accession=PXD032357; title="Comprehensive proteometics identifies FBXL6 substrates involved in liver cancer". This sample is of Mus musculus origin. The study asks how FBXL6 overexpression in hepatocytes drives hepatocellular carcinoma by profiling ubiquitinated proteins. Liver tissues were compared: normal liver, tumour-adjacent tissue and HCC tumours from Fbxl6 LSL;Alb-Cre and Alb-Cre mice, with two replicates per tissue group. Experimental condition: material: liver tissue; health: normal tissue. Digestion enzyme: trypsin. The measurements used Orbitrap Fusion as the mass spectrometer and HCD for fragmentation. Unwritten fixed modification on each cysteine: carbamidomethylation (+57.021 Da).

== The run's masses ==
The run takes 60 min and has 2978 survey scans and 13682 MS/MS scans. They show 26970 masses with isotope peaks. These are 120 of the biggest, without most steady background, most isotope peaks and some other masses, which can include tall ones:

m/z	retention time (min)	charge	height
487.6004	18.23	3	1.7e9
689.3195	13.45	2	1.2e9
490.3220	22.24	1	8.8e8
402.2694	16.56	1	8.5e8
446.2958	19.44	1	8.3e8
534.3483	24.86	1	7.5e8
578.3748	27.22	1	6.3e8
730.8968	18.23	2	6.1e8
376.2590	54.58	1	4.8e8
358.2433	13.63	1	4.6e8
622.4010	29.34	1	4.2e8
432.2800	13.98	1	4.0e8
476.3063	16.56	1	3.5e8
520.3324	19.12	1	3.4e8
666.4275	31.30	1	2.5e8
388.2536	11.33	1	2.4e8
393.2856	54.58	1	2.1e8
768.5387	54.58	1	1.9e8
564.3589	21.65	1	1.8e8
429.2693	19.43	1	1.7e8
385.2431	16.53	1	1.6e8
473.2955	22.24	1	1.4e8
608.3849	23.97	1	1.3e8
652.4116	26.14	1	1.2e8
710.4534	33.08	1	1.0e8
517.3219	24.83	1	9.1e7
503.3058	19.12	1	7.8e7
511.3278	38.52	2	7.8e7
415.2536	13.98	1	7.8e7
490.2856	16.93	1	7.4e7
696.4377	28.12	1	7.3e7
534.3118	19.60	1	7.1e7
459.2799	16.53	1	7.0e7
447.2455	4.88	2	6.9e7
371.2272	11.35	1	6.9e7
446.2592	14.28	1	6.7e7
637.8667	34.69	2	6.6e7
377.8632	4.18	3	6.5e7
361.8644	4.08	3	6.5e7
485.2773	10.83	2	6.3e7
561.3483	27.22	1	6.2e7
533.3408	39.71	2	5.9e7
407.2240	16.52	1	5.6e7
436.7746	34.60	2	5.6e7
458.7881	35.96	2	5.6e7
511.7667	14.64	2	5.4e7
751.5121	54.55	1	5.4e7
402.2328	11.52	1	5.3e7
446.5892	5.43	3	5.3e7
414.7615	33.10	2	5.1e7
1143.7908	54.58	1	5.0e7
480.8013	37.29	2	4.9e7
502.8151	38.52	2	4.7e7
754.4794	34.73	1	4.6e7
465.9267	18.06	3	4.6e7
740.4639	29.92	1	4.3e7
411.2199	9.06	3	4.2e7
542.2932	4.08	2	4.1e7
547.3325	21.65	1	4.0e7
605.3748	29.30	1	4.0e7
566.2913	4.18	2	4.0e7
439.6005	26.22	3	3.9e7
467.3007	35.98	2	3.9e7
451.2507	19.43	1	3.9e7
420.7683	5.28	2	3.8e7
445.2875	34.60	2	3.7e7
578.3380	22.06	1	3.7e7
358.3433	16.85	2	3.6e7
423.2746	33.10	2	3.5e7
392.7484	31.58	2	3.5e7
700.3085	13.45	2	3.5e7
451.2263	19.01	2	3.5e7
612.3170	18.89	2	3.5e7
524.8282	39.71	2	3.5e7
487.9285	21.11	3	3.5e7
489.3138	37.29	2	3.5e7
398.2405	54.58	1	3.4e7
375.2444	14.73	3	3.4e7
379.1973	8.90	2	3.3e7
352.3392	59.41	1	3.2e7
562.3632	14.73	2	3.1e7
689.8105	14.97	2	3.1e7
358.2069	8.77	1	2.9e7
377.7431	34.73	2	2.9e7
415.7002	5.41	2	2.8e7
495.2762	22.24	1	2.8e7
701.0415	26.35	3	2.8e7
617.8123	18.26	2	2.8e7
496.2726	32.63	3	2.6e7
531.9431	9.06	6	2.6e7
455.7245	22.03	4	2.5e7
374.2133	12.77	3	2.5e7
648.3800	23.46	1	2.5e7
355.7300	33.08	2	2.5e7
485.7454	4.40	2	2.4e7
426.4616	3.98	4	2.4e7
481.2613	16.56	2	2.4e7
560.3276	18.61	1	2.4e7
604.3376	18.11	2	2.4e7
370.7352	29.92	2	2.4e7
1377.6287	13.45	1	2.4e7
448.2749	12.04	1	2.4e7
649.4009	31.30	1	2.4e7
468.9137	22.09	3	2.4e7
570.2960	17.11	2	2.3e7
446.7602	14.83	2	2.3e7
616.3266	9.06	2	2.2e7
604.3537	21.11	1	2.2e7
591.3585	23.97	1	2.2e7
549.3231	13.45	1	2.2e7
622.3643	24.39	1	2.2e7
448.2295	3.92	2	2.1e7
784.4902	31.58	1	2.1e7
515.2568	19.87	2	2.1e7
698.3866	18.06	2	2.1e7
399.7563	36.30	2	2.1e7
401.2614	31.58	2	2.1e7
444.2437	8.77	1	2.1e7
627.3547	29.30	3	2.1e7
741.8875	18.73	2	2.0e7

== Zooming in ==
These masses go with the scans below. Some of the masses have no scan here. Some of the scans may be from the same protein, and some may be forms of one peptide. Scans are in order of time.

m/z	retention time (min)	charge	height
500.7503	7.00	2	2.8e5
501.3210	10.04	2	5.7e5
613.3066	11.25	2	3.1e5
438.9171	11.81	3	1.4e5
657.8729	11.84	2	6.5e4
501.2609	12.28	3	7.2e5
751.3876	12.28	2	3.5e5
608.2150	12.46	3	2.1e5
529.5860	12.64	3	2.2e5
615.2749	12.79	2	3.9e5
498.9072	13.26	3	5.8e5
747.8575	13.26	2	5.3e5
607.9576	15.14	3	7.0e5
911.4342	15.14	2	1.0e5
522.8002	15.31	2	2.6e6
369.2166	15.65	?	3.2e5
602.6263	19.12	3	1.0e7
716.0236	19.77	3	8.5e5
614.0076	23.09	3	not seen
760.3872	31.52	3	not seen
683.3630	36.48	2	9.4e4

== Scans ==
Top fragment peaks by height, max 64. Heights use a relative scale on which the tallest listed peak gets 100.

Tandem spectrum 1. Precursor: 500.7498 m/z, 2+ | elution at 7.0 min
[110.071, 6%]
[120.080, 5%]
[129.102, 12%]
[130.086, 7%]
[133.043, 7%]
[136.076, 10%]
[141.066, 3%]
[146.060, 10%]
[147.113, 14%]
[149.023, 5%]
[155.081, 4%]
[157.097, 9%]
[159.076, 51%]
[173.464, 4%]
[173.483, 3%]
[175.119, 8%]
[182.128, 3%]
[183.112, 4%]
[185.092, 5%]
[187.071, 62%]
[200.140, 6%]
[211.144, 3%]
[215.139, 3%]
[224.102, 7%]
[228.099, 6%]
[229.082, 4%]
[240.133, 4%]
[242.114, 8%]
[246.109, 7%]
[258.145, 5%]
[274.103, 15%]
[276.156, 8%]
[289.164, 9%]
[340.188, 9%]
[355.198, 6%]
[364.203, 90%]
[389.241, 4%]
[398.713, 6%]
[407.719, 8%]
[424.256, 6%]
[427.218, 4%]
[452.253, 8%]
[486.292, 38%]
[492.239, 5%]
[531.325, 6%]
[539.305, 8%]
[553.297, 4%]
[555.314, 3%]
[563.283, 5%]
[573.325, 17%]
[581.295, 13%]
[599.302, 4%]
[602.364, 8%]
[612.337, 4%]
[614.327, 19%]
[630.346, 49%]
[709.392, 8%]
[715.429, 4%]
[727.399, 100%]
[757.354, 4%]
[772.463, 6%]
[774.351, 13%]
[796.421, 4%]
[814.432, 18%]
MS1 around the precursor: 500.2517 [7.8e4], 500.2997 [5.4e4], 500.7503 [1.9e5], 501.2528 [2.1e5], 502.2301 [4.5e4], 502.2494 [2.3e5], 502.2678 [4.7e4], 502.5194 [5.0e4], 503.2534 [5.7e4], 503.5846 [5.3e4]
Annotated peaks:
129.102  y1-H2O
130.086  y1-NH3
147.113  y1
155.081  internal-PG
157.097  internal-SP-CO
159.076  a2
185.092  internal-SP
187.071  b2
211.144  internal-PL
224.102  internal-SPG-H2O
242.114  internal-SPG
246.109  a3
258.145  y2-H2O
274.103  b3
276.156  y2
340.188  internal-PLE
355.198  y7-H2O²⁺
364.203  y7²⁺
389.241  y3
398.713  y8-H2O²⁺
407.719  y8²⁺
427.218  internal-SPLE
452.253  internal-PGSPL
486.292  y4
492.239  parent-NH3²⁺
555.314  y5-H2O
573.325  y5
581.295  internal-PGSPLE
612.337  y6-H2O
630.346  y6
709.392  y7-H2O
727.399  y7
796.421  y8-H2O
814.432  y8
Possible identities:
1. DASPGSPLEK (0.99)
Protein: Hydroxymethylglutaryl-CoA synthase, mitochondrial (Hmgcs2, P54869)

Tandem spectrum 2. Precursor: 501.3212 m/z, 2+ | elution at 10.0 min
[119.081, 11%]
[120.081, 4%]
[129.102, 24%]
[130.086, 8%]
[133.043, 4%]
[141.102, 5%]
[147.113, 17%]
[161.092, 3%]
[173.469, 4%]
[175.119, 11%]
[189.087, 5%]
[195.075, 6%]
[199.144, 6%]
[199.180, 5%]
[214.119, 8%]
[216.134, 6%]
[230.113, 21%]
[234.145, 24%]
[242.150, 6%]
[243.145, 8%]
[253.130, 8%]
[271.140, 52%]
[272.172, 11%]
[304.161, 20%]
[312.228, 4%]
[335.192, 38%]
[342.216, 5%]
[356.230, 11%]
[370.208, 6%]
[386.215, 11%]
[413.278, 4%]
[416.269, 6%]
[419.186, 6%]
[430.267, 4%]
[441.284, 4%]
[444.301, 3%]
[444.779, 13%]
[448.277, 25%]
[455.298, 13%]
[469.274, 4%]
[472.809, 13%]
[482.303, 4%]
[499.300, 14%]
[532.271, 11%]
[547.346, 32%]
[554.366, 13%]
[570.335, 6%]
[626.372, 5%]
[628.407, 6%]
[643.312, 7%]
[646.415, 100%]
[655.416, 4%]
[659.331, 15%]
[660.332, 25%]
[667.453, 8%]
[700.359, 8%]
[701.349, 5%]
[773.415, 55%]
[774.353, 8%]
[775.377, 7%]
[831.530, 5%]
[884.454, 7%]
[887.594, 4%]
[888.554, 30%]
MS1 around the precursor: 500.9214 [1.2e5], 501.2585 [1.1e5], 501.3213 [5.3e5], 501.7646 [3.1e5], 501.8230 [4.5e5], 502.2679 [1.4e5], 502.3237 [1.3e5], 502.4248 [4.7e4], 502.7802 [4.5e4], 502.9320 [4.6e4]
Annotated peaks:
129.102  y1-H2O
130.086  y1-NH3
147.113  y1
161.092  internal-TS-CO
189.087  internal-TS
199.144  internal-VV
216.134  y2-H2O
234.145  y2
312.228  internal-VVI
335.192  y3
342.216  internal-K(+114.04)V
356.230  b2
413.278  internal-VVIT
430.267  y4-H2O
441.284  internal-K(+114.04)VV
444.779  y7²⁺
448.277  y4
455.298  b3
547.346  y5
554.366  b4
628.407  y6-H2O
646.415  y6
667.453  b5
888.554  y7
Possible identities:
1. LK(+114.04)VVITSK (0.99)
Protein: 1,4-alpha-glucan-branching enzyme (Gbe1, Q9D6Y9)

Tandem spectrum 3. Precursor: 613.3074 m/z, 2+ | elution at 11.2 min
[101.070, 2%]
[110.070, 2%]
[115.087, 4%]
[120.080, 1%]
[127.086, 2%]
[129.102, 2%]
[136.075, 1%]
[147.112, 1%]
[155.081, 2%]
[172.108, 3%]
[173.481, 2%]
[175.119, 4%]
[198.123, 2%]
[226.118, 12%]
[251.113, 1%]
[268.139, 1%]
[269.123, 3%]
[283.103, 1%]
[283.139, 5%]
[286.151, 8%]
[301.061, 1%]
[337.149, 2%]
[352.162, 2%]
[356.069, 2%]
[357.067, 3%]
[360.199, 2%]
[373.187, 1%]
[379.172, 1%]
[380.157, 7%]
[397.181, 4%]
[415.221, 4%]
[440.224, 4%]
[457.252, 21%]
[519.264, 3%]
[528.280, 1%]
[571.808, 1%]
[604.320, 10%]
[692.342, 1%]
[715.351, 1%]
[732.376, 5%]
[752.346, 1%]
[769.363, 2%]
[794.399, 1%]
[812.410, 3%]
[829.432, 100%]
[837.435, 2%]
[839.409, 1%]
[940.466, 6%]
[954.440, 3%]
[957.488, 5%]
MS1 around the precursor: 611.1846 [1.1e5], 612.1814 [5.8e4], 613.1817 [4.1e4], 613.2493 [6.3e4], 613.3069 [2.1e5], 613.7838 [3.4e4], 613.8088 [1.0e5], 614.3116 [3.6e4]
Annotated peaks:
101.070  Q immonium
120.080  F immonium
127.086  internal-GP-CO
155.081  internal-GP
175.119  y1
198.123  internal-PQ-CO
226.118  internal-PQ
251.113  b4-H2O
269.123  b4
283.139  internal-GPQ
286.151  y2-NH3
360.199  y3
373.187  internal-PQF
379.172  b5-H2O
380.157  b5-NH3
397.181  b5
415.221  y7²⁺
440.224  y4-NH3
457.252  y4
519.264  y9-NH3²⁺
604.320  y5
715.351  y6-NH3
732.376  y6
769.363  b8
812.410  y7-NH3
829.432  y7
940.466  y8-NH3
957.488  y8
Possible identities:
1. GGGPQPQFPGQR (0.99)
Protein: Death-inducer obliterator 1 (Dido1, Q8C9B9)

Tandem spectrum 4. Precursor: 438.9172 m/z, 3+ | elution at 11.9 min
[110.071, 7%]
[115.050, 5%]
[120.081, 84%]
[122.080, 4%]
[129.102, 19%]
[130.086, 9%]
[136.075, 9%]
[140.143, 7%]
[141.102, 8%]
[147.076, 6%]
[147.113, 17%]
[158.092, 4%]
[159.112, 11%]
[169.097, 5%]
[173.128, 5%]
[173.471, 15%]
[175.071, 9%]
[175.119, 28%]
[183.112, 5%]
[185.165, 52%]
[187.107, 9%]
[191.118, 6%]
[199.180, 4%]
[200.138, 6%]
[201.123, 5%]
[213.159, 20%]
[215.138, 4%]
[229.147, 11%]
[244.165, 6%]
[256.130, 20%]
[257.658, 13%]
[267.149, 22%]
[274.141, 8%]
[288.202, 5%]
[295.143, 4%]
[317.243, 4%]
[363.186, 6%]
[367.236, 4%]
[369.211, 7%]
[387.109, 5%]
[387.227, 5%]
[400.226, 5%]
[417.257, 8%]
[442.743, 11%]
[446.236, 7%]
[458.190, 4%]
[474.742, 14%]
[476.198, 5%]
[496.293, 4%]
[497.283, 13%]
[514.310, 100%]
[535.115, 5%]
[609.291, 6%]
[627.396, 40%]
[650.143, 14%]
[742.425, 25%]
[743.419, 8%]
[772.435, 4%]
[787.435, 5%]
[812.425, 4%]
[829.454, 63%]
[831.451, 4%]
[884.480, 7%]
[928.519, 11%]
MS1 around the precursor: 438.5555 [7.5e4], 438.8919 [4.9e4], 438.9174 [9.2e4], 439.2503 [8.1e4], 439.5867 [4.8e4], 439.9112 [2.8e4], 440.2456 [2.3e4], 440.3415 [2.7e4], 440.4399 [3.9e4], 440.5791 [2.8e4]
Annotated peaks:
147.076  internal-SS-CO
158.092  y1-NH3
159.112  internal-VS-CO
169.097  internal-VS-H2O
175.071  internal-SS
175.119  y1
185.165  a2
187.107  internal-VS
213.159  b2
256.130  internal-VSS-H2O
257.658  y3²⁺
274.141  internal-VSS
369.211  b4-H2O
387.227  b4
400.226  y2-NH3
417.257  y2
497.283  y3-NH3
514.310  y3
627.396  y4
742.425  y5
812.425  y6-NH3
829.454  y6
928.519  y7
Possible identities:
1. LVSSVSDLPK(+114.04)R (0.99)
Protein: Hydroxymethylglutaryl-CoA synthase, mitochondrial (Hmgcs2, P54869)

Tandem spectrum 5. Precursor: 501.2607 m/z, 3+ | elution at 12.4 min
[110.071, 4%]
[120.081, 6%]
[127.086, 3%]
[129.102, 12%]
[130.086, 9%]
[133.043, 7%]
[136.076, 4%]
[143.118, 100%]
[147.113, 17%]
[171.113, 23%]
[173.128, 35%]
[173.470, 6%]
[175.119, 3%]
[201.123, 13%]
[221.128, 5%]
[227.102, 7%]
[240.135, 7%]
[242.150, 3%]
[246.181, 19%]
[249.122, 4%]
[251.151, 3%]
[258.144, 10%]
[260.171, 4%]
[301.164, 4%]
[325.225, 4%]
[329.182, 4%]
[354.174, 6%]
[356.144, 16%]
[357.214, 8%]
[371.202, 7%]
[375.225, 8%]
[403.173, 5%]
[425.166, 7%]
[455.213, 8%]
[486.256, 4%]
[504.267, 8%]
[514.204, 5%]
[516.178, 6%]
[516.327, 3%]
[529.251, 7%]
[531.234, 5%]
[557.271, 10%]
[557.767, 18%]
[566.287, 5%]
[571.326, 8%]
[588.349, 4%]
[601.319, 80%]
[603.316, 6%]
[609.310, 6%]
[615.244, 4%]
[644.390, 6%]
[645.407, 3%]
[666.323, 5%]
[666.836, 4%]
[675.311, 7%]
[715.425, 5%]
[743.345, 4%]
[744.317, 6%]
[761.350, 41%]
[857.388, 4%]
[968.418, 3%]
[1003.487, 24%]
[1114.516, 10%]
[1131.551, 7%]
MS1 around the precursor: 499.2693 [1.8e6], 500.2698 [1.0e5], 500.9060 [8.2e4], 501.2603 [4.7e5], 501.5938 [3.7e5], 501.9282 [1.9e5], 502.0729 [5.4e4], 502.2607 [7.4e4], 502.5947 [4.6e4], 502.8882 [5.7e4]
Annotated peaks:
129.102  y1-H2O
130.086  y1-NH3
133.043  C(cam) immonium
143.118  a2
147.113  y1
171.113  b2
173.128  internal-LS-CO
201.123  internal-LS
227.102  internal-PE
240.135  b3-H2O
242.150  internal-LQ
246.181  y2
258.144  b3
301.164  y5²⁺
329.182  internal-SLQ
356.144  internal-PEE
357.214  y3-H2O
371.202  internal-QK(+114.04)
375.225  y3
403.173  internal-K(+114.04)C
455.213  internal-PEEV
486.256  y4-H2O
504.267  y4
516.178  internal-CPEE
531.234  internal-QK(+114.04)C
557.271  y8-H2O²⁺
557.767  y8-NH3²⁺
601.319  y5
743.345  y6-H2O
744.317  y6-NH3
761.350  y6
1003.487  y7
1114.516  y8-NH3
1131.551  y8
Possible identities:
1. GLSLQK(+114.04)CPEEVK (0.99)
Protein: Phospholipid-transporting ATPase ABCA3 (Abca3, Q8R420)

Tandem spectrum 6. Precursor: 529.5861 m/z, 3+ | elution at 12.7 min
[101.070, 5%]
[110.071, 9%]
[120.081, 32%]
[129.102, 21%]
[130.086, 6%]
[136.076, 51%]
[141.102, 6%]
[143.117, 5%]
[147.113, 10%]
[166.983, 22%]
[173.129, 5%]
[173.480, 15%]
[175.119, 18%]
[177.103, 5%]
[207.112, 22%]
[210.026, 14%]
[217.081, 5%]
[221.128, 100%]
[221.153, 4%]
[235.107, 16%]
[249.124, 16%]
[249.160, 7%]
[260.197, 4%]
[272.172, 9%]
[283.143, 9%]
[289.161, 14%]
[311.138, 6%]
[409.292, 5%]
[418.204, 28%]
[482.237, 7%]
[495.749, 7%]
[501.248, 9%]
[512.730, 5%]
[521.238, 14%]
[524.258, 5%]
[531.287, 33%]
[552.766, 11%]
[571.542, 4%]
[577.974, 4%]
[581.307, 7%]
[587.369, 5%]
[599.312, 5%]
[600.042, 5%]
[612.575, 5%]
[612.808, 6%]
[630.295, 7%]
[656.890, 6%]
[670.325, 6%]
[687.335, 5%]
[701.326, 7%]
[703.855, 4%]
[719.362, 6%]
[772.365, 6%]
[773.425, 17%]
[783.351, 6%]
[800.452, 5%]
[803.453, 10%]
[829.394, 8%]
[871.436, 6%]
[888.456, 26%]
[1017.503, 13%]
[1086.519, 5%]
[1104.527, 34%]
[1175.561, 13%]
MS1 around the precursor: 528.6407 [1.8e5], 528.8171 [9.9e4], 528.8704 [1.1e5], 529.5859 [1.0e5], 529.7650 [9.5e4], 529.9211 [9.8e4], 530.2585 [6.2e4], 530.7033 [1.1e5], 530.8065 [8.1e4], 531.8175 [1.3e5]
Annotated peaks:
120.081  F immonium
136.076  Y immonium
175.119  y1
207.112  internal-YA-CO
217.081  internal-SE
221.128  a2
235.107  internal-YA
249.124  b2
283.143  internal-FY-CO
289.161  y2
311.138  internal-FY
418.204  y3
531.287  y4
552.766  y8²⁺
599.312  internal-K(+114.04)LEN
773.425  y5
871.436  y6-NH3
888.456  y6
1017.503  y7
1086.519  y8-H2O
1104.527  y8
1175.561  y9
Possible identities:
1. TFYASEDK(+114.04)LENR (0.99)
Protein: Betaine--homocysteine S-methyltransferase 1 (Bhmt, O35490)

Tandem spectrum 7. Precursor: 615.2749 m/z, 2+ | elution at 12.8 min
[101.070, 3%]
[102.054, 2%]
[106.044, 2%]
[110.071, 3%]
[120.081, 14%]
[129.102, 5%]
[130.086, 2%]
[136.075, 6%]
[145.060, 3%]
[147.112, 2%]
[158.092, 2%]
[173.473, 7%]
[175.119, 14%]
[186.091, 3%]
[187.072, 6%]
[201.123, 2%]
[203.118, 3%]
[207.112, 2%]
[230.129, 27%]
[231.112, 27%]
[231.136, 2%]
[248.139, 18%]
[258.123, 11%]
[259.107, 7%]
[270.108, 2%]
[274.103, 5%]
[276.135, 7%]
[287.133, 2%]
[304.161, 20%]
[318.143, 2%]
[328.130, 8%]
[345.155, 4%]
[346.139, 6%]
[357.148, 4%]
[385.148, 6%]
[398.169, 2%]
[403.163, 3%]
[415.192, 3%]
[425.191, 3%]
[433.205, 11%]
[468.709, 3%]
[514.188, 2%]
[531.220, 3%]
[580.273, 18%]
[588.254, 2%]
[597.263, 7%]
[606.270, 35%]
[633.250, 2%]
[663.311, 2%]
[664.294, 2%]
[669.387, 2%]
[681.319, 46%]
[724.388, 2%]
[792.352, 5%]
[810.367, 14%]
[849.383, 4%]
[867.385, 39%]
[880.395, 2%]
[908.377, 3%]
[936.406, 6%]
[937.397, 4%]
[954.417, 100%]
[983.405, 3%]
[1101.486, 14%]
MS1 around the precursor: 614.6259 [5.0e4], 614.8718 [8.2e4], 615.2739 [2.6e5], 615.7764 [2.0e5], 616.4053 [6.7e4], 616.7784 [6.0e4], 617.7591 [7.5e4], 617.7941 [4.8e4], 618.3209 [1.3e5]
Annotated peaks:
101.070  a1
102.054  E immonium
120.081  F immonium
145.060  internal-SG
158.092  y1-NH3
175.119  y1
187.072  internal-GE
248.139  a2
258.123  b2-H2O
259.107  b2-NH3
274.103  internal-SGE
276.135  b2
287.133  y2-NH3
304.161  y2
345.155  b3-H2O
346.139  b3-NH3
403.163  b4-NH3
415.192  y3-H2O
425.191  y7-H2O²⁺
433.205  y3
468.709  y8-H2O²⁺
531.220  b5-H2O
580.273  y4
606.270  parent-H2O²⁺
633.250  b6-NH3
663.311  y5-H2O
664.294  y5-NH3
681.319  y5
792.352  y6-H2O
810.367  y6
867.385  y7
908.377  b8-H2O
936.406  y8-H2O
937.397  y8-NH3
954.417  y8
1101.486  y9
Possible identities:
1. QFSGETFEER (0.99)
Protein: Probable imidazolonepropionase (Amdhd1, Q9DBA8)

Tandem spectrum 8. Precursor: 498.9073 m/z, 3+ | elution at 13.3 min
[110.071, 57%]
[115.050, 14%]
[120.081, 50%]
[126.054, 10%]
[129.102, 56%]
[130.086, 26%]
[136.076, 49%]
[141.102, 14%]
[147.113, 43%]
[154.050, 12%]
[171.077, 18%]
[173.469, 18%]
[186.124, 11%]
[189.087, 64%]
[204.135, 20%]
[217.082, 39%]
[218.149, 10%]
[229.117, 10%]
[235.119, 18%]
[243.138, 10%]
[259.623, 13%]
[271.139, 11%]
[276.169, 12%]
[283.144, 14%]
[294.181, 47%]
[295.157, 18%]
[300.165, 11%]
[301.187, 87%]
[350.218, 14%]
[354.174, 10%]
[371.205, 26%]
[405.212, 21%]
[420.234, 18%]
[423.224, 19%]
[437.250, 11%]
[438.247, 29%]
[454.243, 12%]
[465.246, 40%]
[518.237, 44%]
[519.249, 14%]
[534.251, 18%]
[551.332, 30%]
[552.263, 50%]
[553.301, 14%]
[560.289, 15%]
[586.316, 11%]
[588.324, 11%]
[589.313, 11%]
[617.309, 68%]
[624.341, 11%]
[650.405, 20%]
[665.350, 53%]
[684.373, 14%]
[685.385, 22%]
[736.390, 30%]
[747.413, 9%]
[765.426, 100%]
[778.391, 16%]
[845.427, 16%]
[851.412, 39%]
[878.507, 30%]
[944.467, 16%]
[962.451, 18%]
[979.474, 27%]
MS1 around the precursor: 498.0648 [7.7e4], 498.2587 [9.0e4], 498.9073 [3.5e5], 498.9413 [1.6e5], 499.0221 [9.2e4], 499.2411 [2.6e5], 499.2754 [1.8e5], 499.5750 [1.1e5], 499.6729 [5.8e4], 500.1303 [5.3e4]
Annotated peaks:
120.081  F immonium
129.102  y1-H2O
130.086  y1-NH3
147.113  y1
189.087  a2
217.082  b2
276.169  y2-H2O
294.181  y2
405.212  y3-H2O
423.224  y3
534.251  y4-H2O
552.263  y4
665.350  y5
736.390  y6
851.412  y7
962.451  y8-NH3
979.474  y8
Possible identities:
1. SEGK(+114.04)QDALEEFK (0.99)
Protein: Phospholipid-transporting ATPase ABCA3 (Abca3, Q8R420)

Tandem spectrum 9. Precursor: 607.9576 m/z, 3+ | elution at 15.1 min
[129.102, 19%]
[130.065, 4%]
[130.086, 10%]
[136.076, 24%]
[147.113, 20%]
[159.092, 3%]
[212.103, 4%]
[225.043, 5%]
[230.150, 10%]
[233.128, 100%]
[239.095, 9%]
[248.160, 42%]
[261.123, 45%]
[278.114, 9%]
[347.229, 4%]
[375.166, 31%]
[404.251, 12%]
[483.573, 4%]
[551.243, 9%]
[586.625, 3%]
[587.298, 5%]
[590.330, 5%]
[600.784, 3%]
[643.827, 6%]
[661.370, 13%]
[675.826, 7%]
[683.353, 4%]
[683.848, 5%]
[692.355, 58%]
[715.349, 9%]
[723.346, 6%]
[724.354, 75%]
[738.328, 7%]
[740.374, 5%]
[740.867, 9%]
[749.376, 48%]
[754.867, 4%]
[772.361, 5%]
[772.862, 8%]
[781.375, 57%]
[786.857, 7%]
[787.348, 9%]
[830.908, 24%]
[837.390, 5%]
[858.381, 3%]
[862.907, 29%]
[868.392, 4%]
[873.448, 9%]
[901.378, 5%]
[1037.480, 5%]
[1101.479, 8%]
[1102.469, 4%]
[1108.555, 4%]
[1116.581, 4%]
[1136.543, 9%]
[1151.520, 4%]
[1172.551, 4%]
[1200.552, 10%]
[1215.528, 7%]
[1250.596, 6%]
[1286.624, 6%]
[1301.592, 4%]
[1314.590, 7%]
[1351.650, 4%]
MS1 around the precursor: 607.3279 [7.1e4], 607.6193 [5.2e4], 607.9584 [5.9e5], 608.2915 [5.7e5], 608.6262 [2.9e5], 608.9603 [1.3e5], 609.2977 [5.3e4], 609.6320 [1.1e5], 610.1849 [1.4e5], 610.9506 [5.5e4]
Annotated peaks:
129.102  y1-H2O
130.086  y1-NH3
136.076  Y immonium
147.113  y1
159.092  W immonium
212.103  internal-NP
230.150  y2-H2O
233.128  a2
248.160  y2
261.123  b2
278.114  internal-YN
347.229  y3
375.166  b3
404.251  y4
586.625  parent-CH4SO³⁺
590.330  y5
643.827  y12-CH4SO²⁺
661.370  y6
675.826  y12²⁺
692.355  y13-CH4SO²⁺
715.349  y13-H2O²⁺
724.354  y13²⁺
738.328  b13²⁺
749.376  y14-CH4SO²⁺
772.862  y14-NH3²⁺
781.375  y14²⁺
830.908  y15-CH4SO²⁺
862.907  y15²⁺
873.448  y8
1116.581  y10
Possible identities:
1. PYNPSM(+15.99)SRPDAWGVTK (0.99)
Protein: Betaine--homocysteine S-methyltransferase 1 (Bhmt, O35490)

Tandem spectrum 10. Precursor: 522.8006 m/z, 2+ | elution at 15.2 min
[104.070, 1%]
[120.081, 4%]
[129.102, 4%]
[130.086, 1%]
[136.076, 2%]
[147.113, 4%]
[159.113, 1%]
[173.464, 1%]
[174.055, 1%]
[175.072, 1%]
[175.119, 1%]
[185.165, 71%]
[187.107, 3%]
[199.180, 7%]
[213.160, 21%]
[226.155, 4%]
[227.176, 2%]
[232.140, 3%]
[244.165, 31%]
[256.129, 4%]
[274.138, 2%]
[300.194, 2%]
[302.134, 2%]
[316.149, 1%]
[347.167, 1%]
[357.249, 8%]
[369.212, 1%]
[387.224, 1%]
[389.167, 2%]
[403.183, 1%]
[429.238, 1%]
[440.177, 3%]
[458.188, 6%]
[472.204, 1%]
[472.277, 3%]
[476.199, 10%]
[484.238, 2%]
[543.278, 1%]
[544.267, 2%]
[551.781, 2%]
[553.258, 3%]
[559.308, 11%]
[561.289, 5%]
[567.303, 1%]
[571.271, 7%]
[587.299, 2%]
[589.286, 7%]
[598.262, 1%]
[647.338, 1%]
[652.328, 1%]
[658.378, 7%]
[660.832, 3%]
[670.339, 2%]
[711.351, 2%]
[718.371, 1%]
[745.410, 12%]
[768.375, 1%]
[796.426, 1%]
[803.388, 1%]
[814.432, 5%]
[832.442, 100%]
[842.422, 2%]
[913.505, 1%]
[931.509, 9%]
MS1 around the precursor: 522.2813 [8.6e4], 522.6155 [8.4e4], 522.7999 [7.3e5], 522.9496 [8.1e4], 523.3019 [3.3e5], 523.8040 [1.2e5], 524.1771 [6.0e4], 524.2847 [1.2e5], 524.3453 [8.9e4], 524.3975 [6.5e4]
Relative to scan 4, the neutral mass is about 270.14 Da lighter. The peaks in common include that scan's b2 and b4. Moved by the same mass: scan 4's y2 to 147.113 (y1 here), y3 to 244.165 (y2 here), y4 to 357.249 (y3 here), y5 to 472.277 (y4 here), y6 to 559.308 (y5 here).
Annotated peaks:
129.102  y1-H2O
130.086  y1-NH3
147.113  y1
159.113  internal-VS-CO
175.072  internal-SS
185.165  a2
187.107  internal-VS
213.160  b2
226.155  y2-H2O
244.165  y2
256.129  internal-VSS-H2O
274.138  internal-VSS
300.194  b3
302.134  internal-VSD
316.149  internal-SDL
357.249  y3
369.212  b4-H2O
387.224  b4
389.167  internal-SVSD
472.277  y4
559.308  y5
658.378  y6
670.339  b7-H2O
745.410  y7
814.432  y8-H2O
832.442  y8
913.505  y9-H2O
931.509  y9
Possible identities:
1. LVSSVSDLPK (0.99)
Protein: Hydroxymethylglutaryl-CoA synthase, mitochondrial (Hmgcs2, P54869)

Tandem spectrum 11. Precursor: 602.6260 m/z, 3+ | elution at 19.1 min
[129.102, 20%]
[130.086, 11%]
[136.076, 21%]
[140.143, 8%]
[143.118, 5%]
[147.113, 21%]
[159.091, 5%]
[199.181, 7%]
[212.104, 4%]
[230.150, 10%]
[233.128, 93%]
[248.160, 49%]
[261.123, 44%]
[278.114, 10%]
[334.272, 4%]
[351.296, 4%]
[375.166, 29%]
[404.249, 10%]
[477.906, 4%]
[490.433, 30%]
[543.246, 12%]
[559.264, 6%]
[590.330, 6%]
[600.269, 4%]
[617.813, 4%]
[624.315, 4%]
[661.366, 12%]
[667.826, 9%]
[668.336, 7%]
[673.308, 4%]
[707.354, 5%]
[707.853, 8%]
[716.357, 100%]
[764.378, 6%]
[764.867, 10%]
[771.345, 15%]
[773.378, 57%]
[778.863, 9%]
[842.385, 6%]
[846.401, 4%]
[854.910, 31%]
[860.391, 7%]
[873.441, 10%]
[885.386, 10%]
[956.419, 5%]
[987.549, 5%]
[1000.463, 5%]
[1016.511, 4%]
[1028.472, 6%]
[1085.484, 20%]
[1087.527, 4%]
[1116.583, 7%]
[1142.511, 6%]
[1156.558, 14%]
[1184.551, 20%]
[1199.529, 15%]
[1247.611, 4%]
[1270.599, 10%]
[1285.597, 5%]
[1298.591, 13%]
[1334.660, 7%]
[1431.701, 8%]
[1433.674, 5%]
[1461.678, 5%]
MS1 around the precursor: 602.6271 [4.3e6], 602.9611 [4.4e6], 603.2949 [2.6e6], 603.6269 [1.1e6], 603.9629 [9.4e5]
Against scan 9, the neutral mass is about 15.99 Da lighter. The peaks in common include that scan's b3, y1, y2, y4, y5, y6, y8 and y10. Shifted by that mass, divided by the ion's charge: that scan's y12²⁺ to 667.826, y13²⁺ to 716.357, y14²⁺ to 773.378, y15²⁺ to 854.910.
Annotated peaks:
129.102  y1-H2O
130.086  y1-NH3
136.076  Y immonium
147.113  y1
159.091  W immonium
212.104  internal-NP
230.150  y2-H2O
233.128  a2
248.160  y2
261.123  b2
278.114  internal-YN
375.166  b3
404.249  y4
477.906  y13³⁺
559.264  internal-PSMSR
590.330  y5
624.315  y11²⁺
661.366  y6
667.826  y12²⁺
707.354  y13-H2O²⁺
707.853  y13-H2O²⁺ isotope
716.357  y13²⁺
764.378  y14-H2O²⁺
764.867  y14-NH3²⁺
771.345  b14-NH3²⁺
773.378  y14²⁺
846.401  y15-NH3²⁺
854.910  y15²⁺
873.441  y8
1116.583  y10
1247.611  y11
1334.660  y12
1431.701  y13
Possible identities:
1. PYNPSMSRPDAWGVTK (0.99)
Protein: Betaine--homocysteine S-methyltransferase 1 (Bhmt, O35490)

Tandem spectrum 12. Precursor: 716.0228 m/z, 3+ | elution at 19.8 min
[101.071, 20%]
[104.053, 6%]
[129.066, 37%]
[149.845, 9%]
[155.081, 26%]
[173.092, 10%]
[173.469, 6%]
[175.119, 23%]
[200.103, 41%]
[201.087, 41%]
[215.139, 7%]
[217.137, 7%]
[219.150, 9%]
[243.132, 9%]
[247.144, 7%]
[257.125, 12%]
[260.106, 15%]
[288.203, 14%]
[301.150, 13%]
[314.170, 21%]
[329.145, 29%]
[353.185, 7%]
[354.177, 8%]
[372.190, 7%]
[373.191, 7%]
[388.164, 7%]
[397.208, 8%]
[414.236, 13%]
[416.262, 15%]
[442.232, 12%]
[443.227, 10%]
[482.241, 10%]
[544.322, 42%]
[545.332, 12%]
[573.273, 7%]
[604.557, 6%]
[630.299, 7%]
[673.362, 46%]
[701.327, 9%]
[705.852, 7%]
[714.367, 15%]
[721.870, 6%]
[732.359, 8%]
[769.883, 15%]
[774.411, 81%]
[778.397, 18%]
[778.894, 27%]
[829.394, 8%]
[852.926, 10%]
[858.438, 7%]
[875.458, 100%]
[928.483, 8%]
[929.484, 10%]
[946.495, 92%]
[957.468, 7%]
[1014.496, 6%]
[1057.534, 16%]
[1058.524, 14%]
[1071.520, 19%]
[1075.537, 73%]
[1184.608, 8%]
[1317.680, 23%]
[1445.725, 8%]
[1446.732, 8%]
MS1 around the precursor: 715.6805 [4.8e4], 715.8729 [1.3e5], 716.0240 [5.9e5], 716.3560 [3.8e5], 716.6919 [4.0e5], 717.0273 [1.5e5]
Annotated peaks:
101.071  a2
104.053  M immonium
129.066  b2
155.081  internal-AT-H2O
173.092  internal-AT
175.119  y1
200.103  b3
201.087  internal-AE
215.139  internal-EL-CO
243.132  internal-EL
257.125  internal-QQ
260.106  internal-MQ
288.203  y2
301.150  a4
314.170  internal-AEL
329.145  b4
354.177  internal-K(+114.04)E-H2O
372.190  internal-K(+114.04)E
373.191  internal-LMQ
388.164  internal-MQQ
414.236  a5
416.262  y3
442.232  b5
443.227  internal-K(+114.04)EA
544.322  y4
573.273  b6
630.299  internal-MQQK(+114.04)
673.362  y5
701.327  b7
714.367  y11-H2O²⁺
774.411  y6
778.397  y12-H2O²⁺
778.894  y12-NH3²⁺
829.394  b8
852.926  y13²⁺
858.438  y7-NH3
875.458  y7
928.483  y8-H2O
929.484  y8-H2O isotope
946.495  y8
1057.534  y9-H2O
1058.524  y9-NH3
1071.520  b9
1075.537  y9
1317.680  y10
1445.725  y11
1446.732  y11 isotope
Possible identities:
1. GAAELMQQK(+114.04)EATTEQQLR (0.99)
Protein: Betaine--homocysteine S-methyltransferase 1 (Bhmt, O35490)

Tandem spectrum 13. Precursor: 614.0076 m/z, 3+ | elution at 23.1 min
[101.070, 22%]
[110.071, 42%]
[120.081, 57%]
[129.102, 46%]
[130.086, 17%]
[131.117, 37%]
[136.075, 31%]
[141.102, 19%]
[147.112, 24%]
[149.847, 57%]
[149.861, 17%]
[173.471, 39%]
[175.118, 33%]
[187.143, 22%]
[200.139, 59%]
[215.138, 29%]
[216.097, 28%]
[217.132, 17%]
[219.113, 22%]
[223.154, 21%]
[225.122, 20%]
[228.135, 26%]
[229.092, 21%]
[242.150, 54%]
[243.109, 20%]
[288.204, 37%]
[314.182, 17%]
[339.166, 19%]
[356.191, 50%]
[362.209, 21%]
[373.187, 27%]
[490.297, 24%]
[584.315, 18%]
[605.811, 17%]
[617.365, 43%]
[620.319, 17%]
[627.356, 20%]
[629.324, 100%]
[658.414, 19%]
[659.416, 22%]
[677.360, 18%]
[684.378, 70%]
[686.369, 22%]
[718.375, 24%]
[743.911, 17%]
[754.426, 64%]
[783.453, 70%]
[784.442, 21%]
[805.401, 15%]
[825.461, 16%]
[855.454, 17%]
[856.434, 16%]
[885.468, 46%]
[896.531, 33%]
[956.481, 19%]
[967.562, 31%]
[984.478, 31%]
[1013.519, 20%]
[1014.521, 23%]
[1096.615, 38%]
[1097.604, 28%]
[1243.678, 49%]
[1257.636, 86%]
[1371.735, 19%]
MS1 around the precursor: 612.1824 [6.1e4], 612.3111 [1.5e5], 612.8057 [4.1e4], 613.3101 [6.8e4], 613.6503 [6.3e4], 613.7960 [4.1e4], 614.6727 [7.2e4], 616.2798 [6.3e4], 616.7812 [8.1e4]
Annotated peaks:
101.070  Q immonium
110.071  H immonium
120.081  F immonium
129.102  y1-H2O
130.086  y1-NH3
147.112  y1
225.122  b2-NH3
242.150  b2
314.182  y4²⁺
339.166  b3-NH3
356.191  b3
490.297  y3
627.356  y4
677.360  y11-H2O²⁺
684.378  y5
686.369  y11²⁺
783.453  y6
855.454  y14-NH3²⁺
896.531  y7
967.562  y8
1096.615  y9
1243.678  y10
1371.735  y11
Possible identities:
1. IQNIQFEAIVGHK(+114.04)TK (0.99)
Protein: Isoform 2 of 17-beta-hydroxysteroid dehydrogenase 13 (Hsd17b13, Q8VCR2-2)

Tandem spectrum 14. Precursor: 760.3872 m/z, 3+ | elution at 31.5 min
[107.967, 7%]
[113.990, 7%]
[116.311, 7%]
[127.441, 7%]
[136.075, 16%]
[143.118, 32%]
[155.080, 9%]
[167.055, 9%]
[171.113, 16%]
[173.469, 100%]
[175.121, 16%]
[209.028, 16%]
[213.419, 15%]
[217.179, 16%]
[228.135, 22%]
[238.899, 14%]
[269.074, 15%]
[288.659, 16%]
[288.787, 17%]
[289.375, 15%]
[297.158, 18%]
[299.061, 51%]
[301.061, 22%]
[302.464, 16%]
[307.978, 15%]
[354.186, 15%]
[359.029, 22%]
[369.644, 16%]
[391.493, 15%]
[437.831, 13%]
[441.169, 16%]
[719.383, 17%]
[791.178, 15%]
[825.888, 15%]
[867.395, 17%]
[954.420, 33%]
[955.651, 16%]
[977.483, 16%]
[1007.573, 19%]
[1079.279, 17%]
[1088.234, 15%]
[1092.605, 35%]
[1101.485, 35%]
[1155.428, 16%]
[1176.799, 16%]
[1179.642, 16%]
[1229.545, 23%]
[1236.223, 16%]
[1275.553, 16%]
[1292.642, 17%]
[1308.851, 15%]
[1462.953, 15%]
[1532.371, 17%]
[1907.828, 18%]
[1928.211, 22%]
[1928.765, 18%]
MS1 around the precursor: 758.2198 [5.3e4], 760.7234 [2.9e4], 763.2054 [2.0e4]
Annotated peaks:
143.118  a2
171.113  b2
175.121  y1
228.135  b3
867.395  y7
954.420  y8
977.483  y16²⁺
1101.485  y9
1229.545  y10
Possible identities:
1. AVGPAAVIQK(+114.04)QFSGETFEER picked at isotope +1 (0.90)
Protein: Probable imidazolonepropionase (Amdhd1, Q9DBA8)

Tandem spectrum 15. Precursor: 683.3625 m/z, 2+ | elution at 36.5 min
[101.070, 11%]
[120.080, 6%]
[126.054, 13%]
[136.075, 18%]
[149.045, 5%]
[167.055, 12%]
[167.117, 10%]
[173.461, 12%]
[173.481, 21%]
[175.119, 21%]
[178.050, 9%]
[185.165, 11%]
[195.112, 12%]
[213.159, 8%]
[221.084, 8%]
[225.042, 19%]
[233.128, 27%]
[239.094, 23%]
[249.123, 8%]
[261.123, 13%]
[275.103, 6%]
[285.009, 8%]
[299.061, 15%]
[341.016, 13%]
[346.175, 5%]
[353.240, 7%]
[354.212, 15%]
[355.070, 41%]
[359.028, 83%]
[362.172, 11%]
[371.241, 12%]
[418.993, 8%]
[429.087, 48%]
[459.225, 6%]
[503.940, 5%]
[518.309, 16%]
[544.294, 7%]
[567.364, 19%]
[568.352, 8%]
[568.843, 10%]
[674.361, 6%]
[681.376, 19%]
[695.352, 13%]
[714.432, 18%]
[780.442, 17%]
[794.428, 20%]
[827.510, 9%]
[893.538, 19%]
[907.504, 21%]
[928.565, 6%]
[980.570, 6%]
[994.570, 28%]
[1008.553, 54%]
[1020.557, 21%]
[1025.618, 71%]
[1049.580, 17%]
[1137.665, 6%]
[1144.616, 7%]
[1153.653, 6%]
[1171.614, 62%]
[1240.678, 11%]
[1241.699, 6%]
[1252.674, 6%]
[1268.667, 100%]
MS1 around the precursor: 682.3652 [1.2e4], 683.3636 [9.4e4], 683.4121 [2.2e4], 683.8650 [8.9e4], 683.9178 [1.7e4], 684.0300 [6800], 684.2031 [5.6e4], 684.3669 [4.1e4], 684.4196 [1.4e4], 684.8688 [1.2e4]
Annotated peaks: no assignments
Possible identities: unidentified
A peptide near this m/z would explain some peaks: VLQPTIFPVVPR (2+), giving y1 175.119, b2 213.159, y3 371.241, y5 567.364, y6 714.432, y7 827.510, y8 928.565, y9 1025.618

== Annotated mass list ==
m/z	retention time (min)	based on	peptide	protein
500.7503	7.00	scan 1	DASPGSPLEK	Hmgcs2
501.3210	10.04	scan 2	LK(+114.04)VVITSK	Gbe1
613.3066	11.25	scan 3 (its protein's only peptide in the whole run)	GGGPQPQFPGQR	Dido1 (rests on one peptide)
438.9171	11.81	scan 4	LVSSVSDLPK(+114.04)R	Hmgcs2
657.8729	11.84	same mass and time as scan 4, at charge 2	LVSSVSDLPK(+114.04)R	Hmgcs2
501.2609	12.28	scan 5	GLSLQK(+114.04)CPEEVK	Abca3
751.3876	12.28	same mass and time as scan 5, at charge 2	GLSLQK(+114.04)CPEEVK	Abca3
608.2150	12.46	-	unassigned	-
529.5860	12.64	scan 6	TFYASEDK(+114.04)LENR	Bhmt
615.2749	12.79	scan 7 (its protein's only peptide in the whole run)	QFSGETFEER	Amdhd1 (rests on one peptide)
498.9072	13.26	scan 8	SEGK(+114.04)QDALEEFK	Abca3
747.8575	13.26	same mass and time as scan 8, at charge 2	SEGK(+114.04)QDALEEFK	Abca3
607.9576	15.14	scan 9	PYNPSM(+15.99)SRPDAWGVTK	Bhmt
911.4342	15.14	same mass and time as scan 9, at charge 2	PYNPSM(+15.99)SRPDAWGVTK	Bhmt
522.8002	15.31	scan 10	LVSSVSDLPK	Hmgcs2
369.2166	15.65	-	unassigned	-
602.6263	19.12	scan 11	PYNPSMSRPDAWGVTK	Bhmt
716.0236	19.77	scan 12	GAAELMQQK(+114.04)EATTEQQLR	Bhmt
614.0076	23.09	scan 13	IQNIQFEAIVGHK(+114.04)TK	Hsd17b13
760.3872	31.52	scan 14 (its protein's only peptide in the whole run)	AVGPAAVIQK(+114.04)QFSGETFEER picked at isotope +1	Amdhd1 (rests on one peptide)
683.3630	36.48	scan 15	unassigned	-

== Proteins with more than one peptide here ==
- Scans 1, 4 and 10: 3 peptides of Hydroxymethylglutaryl-CoA synthase, mitochondrial (Hmgcs2, P54869). These scans cover residues 428-448 of its 508 residues.
- Scans 5 and 8: 2 peptides of Phospholipid-transporting ATPase ABCA3 (Abca3, Q8R420). These scans cover residues 635-646 and 1617-1628 of its 1704 residues.
- Scans 6, 9, 11 and 12: 3 peptides of Betaine--homocysteine S-methyltransferase 1 (Bhmt, O35490). These scans cover residues 75-86 and 362-395 of its 407 residues.
- Scans 7 and 14: 2 peptides of Probable imidazolonepropionase (Amdhd1, Q9DBA8). These scans cover residues 52-71 of its 426 residues.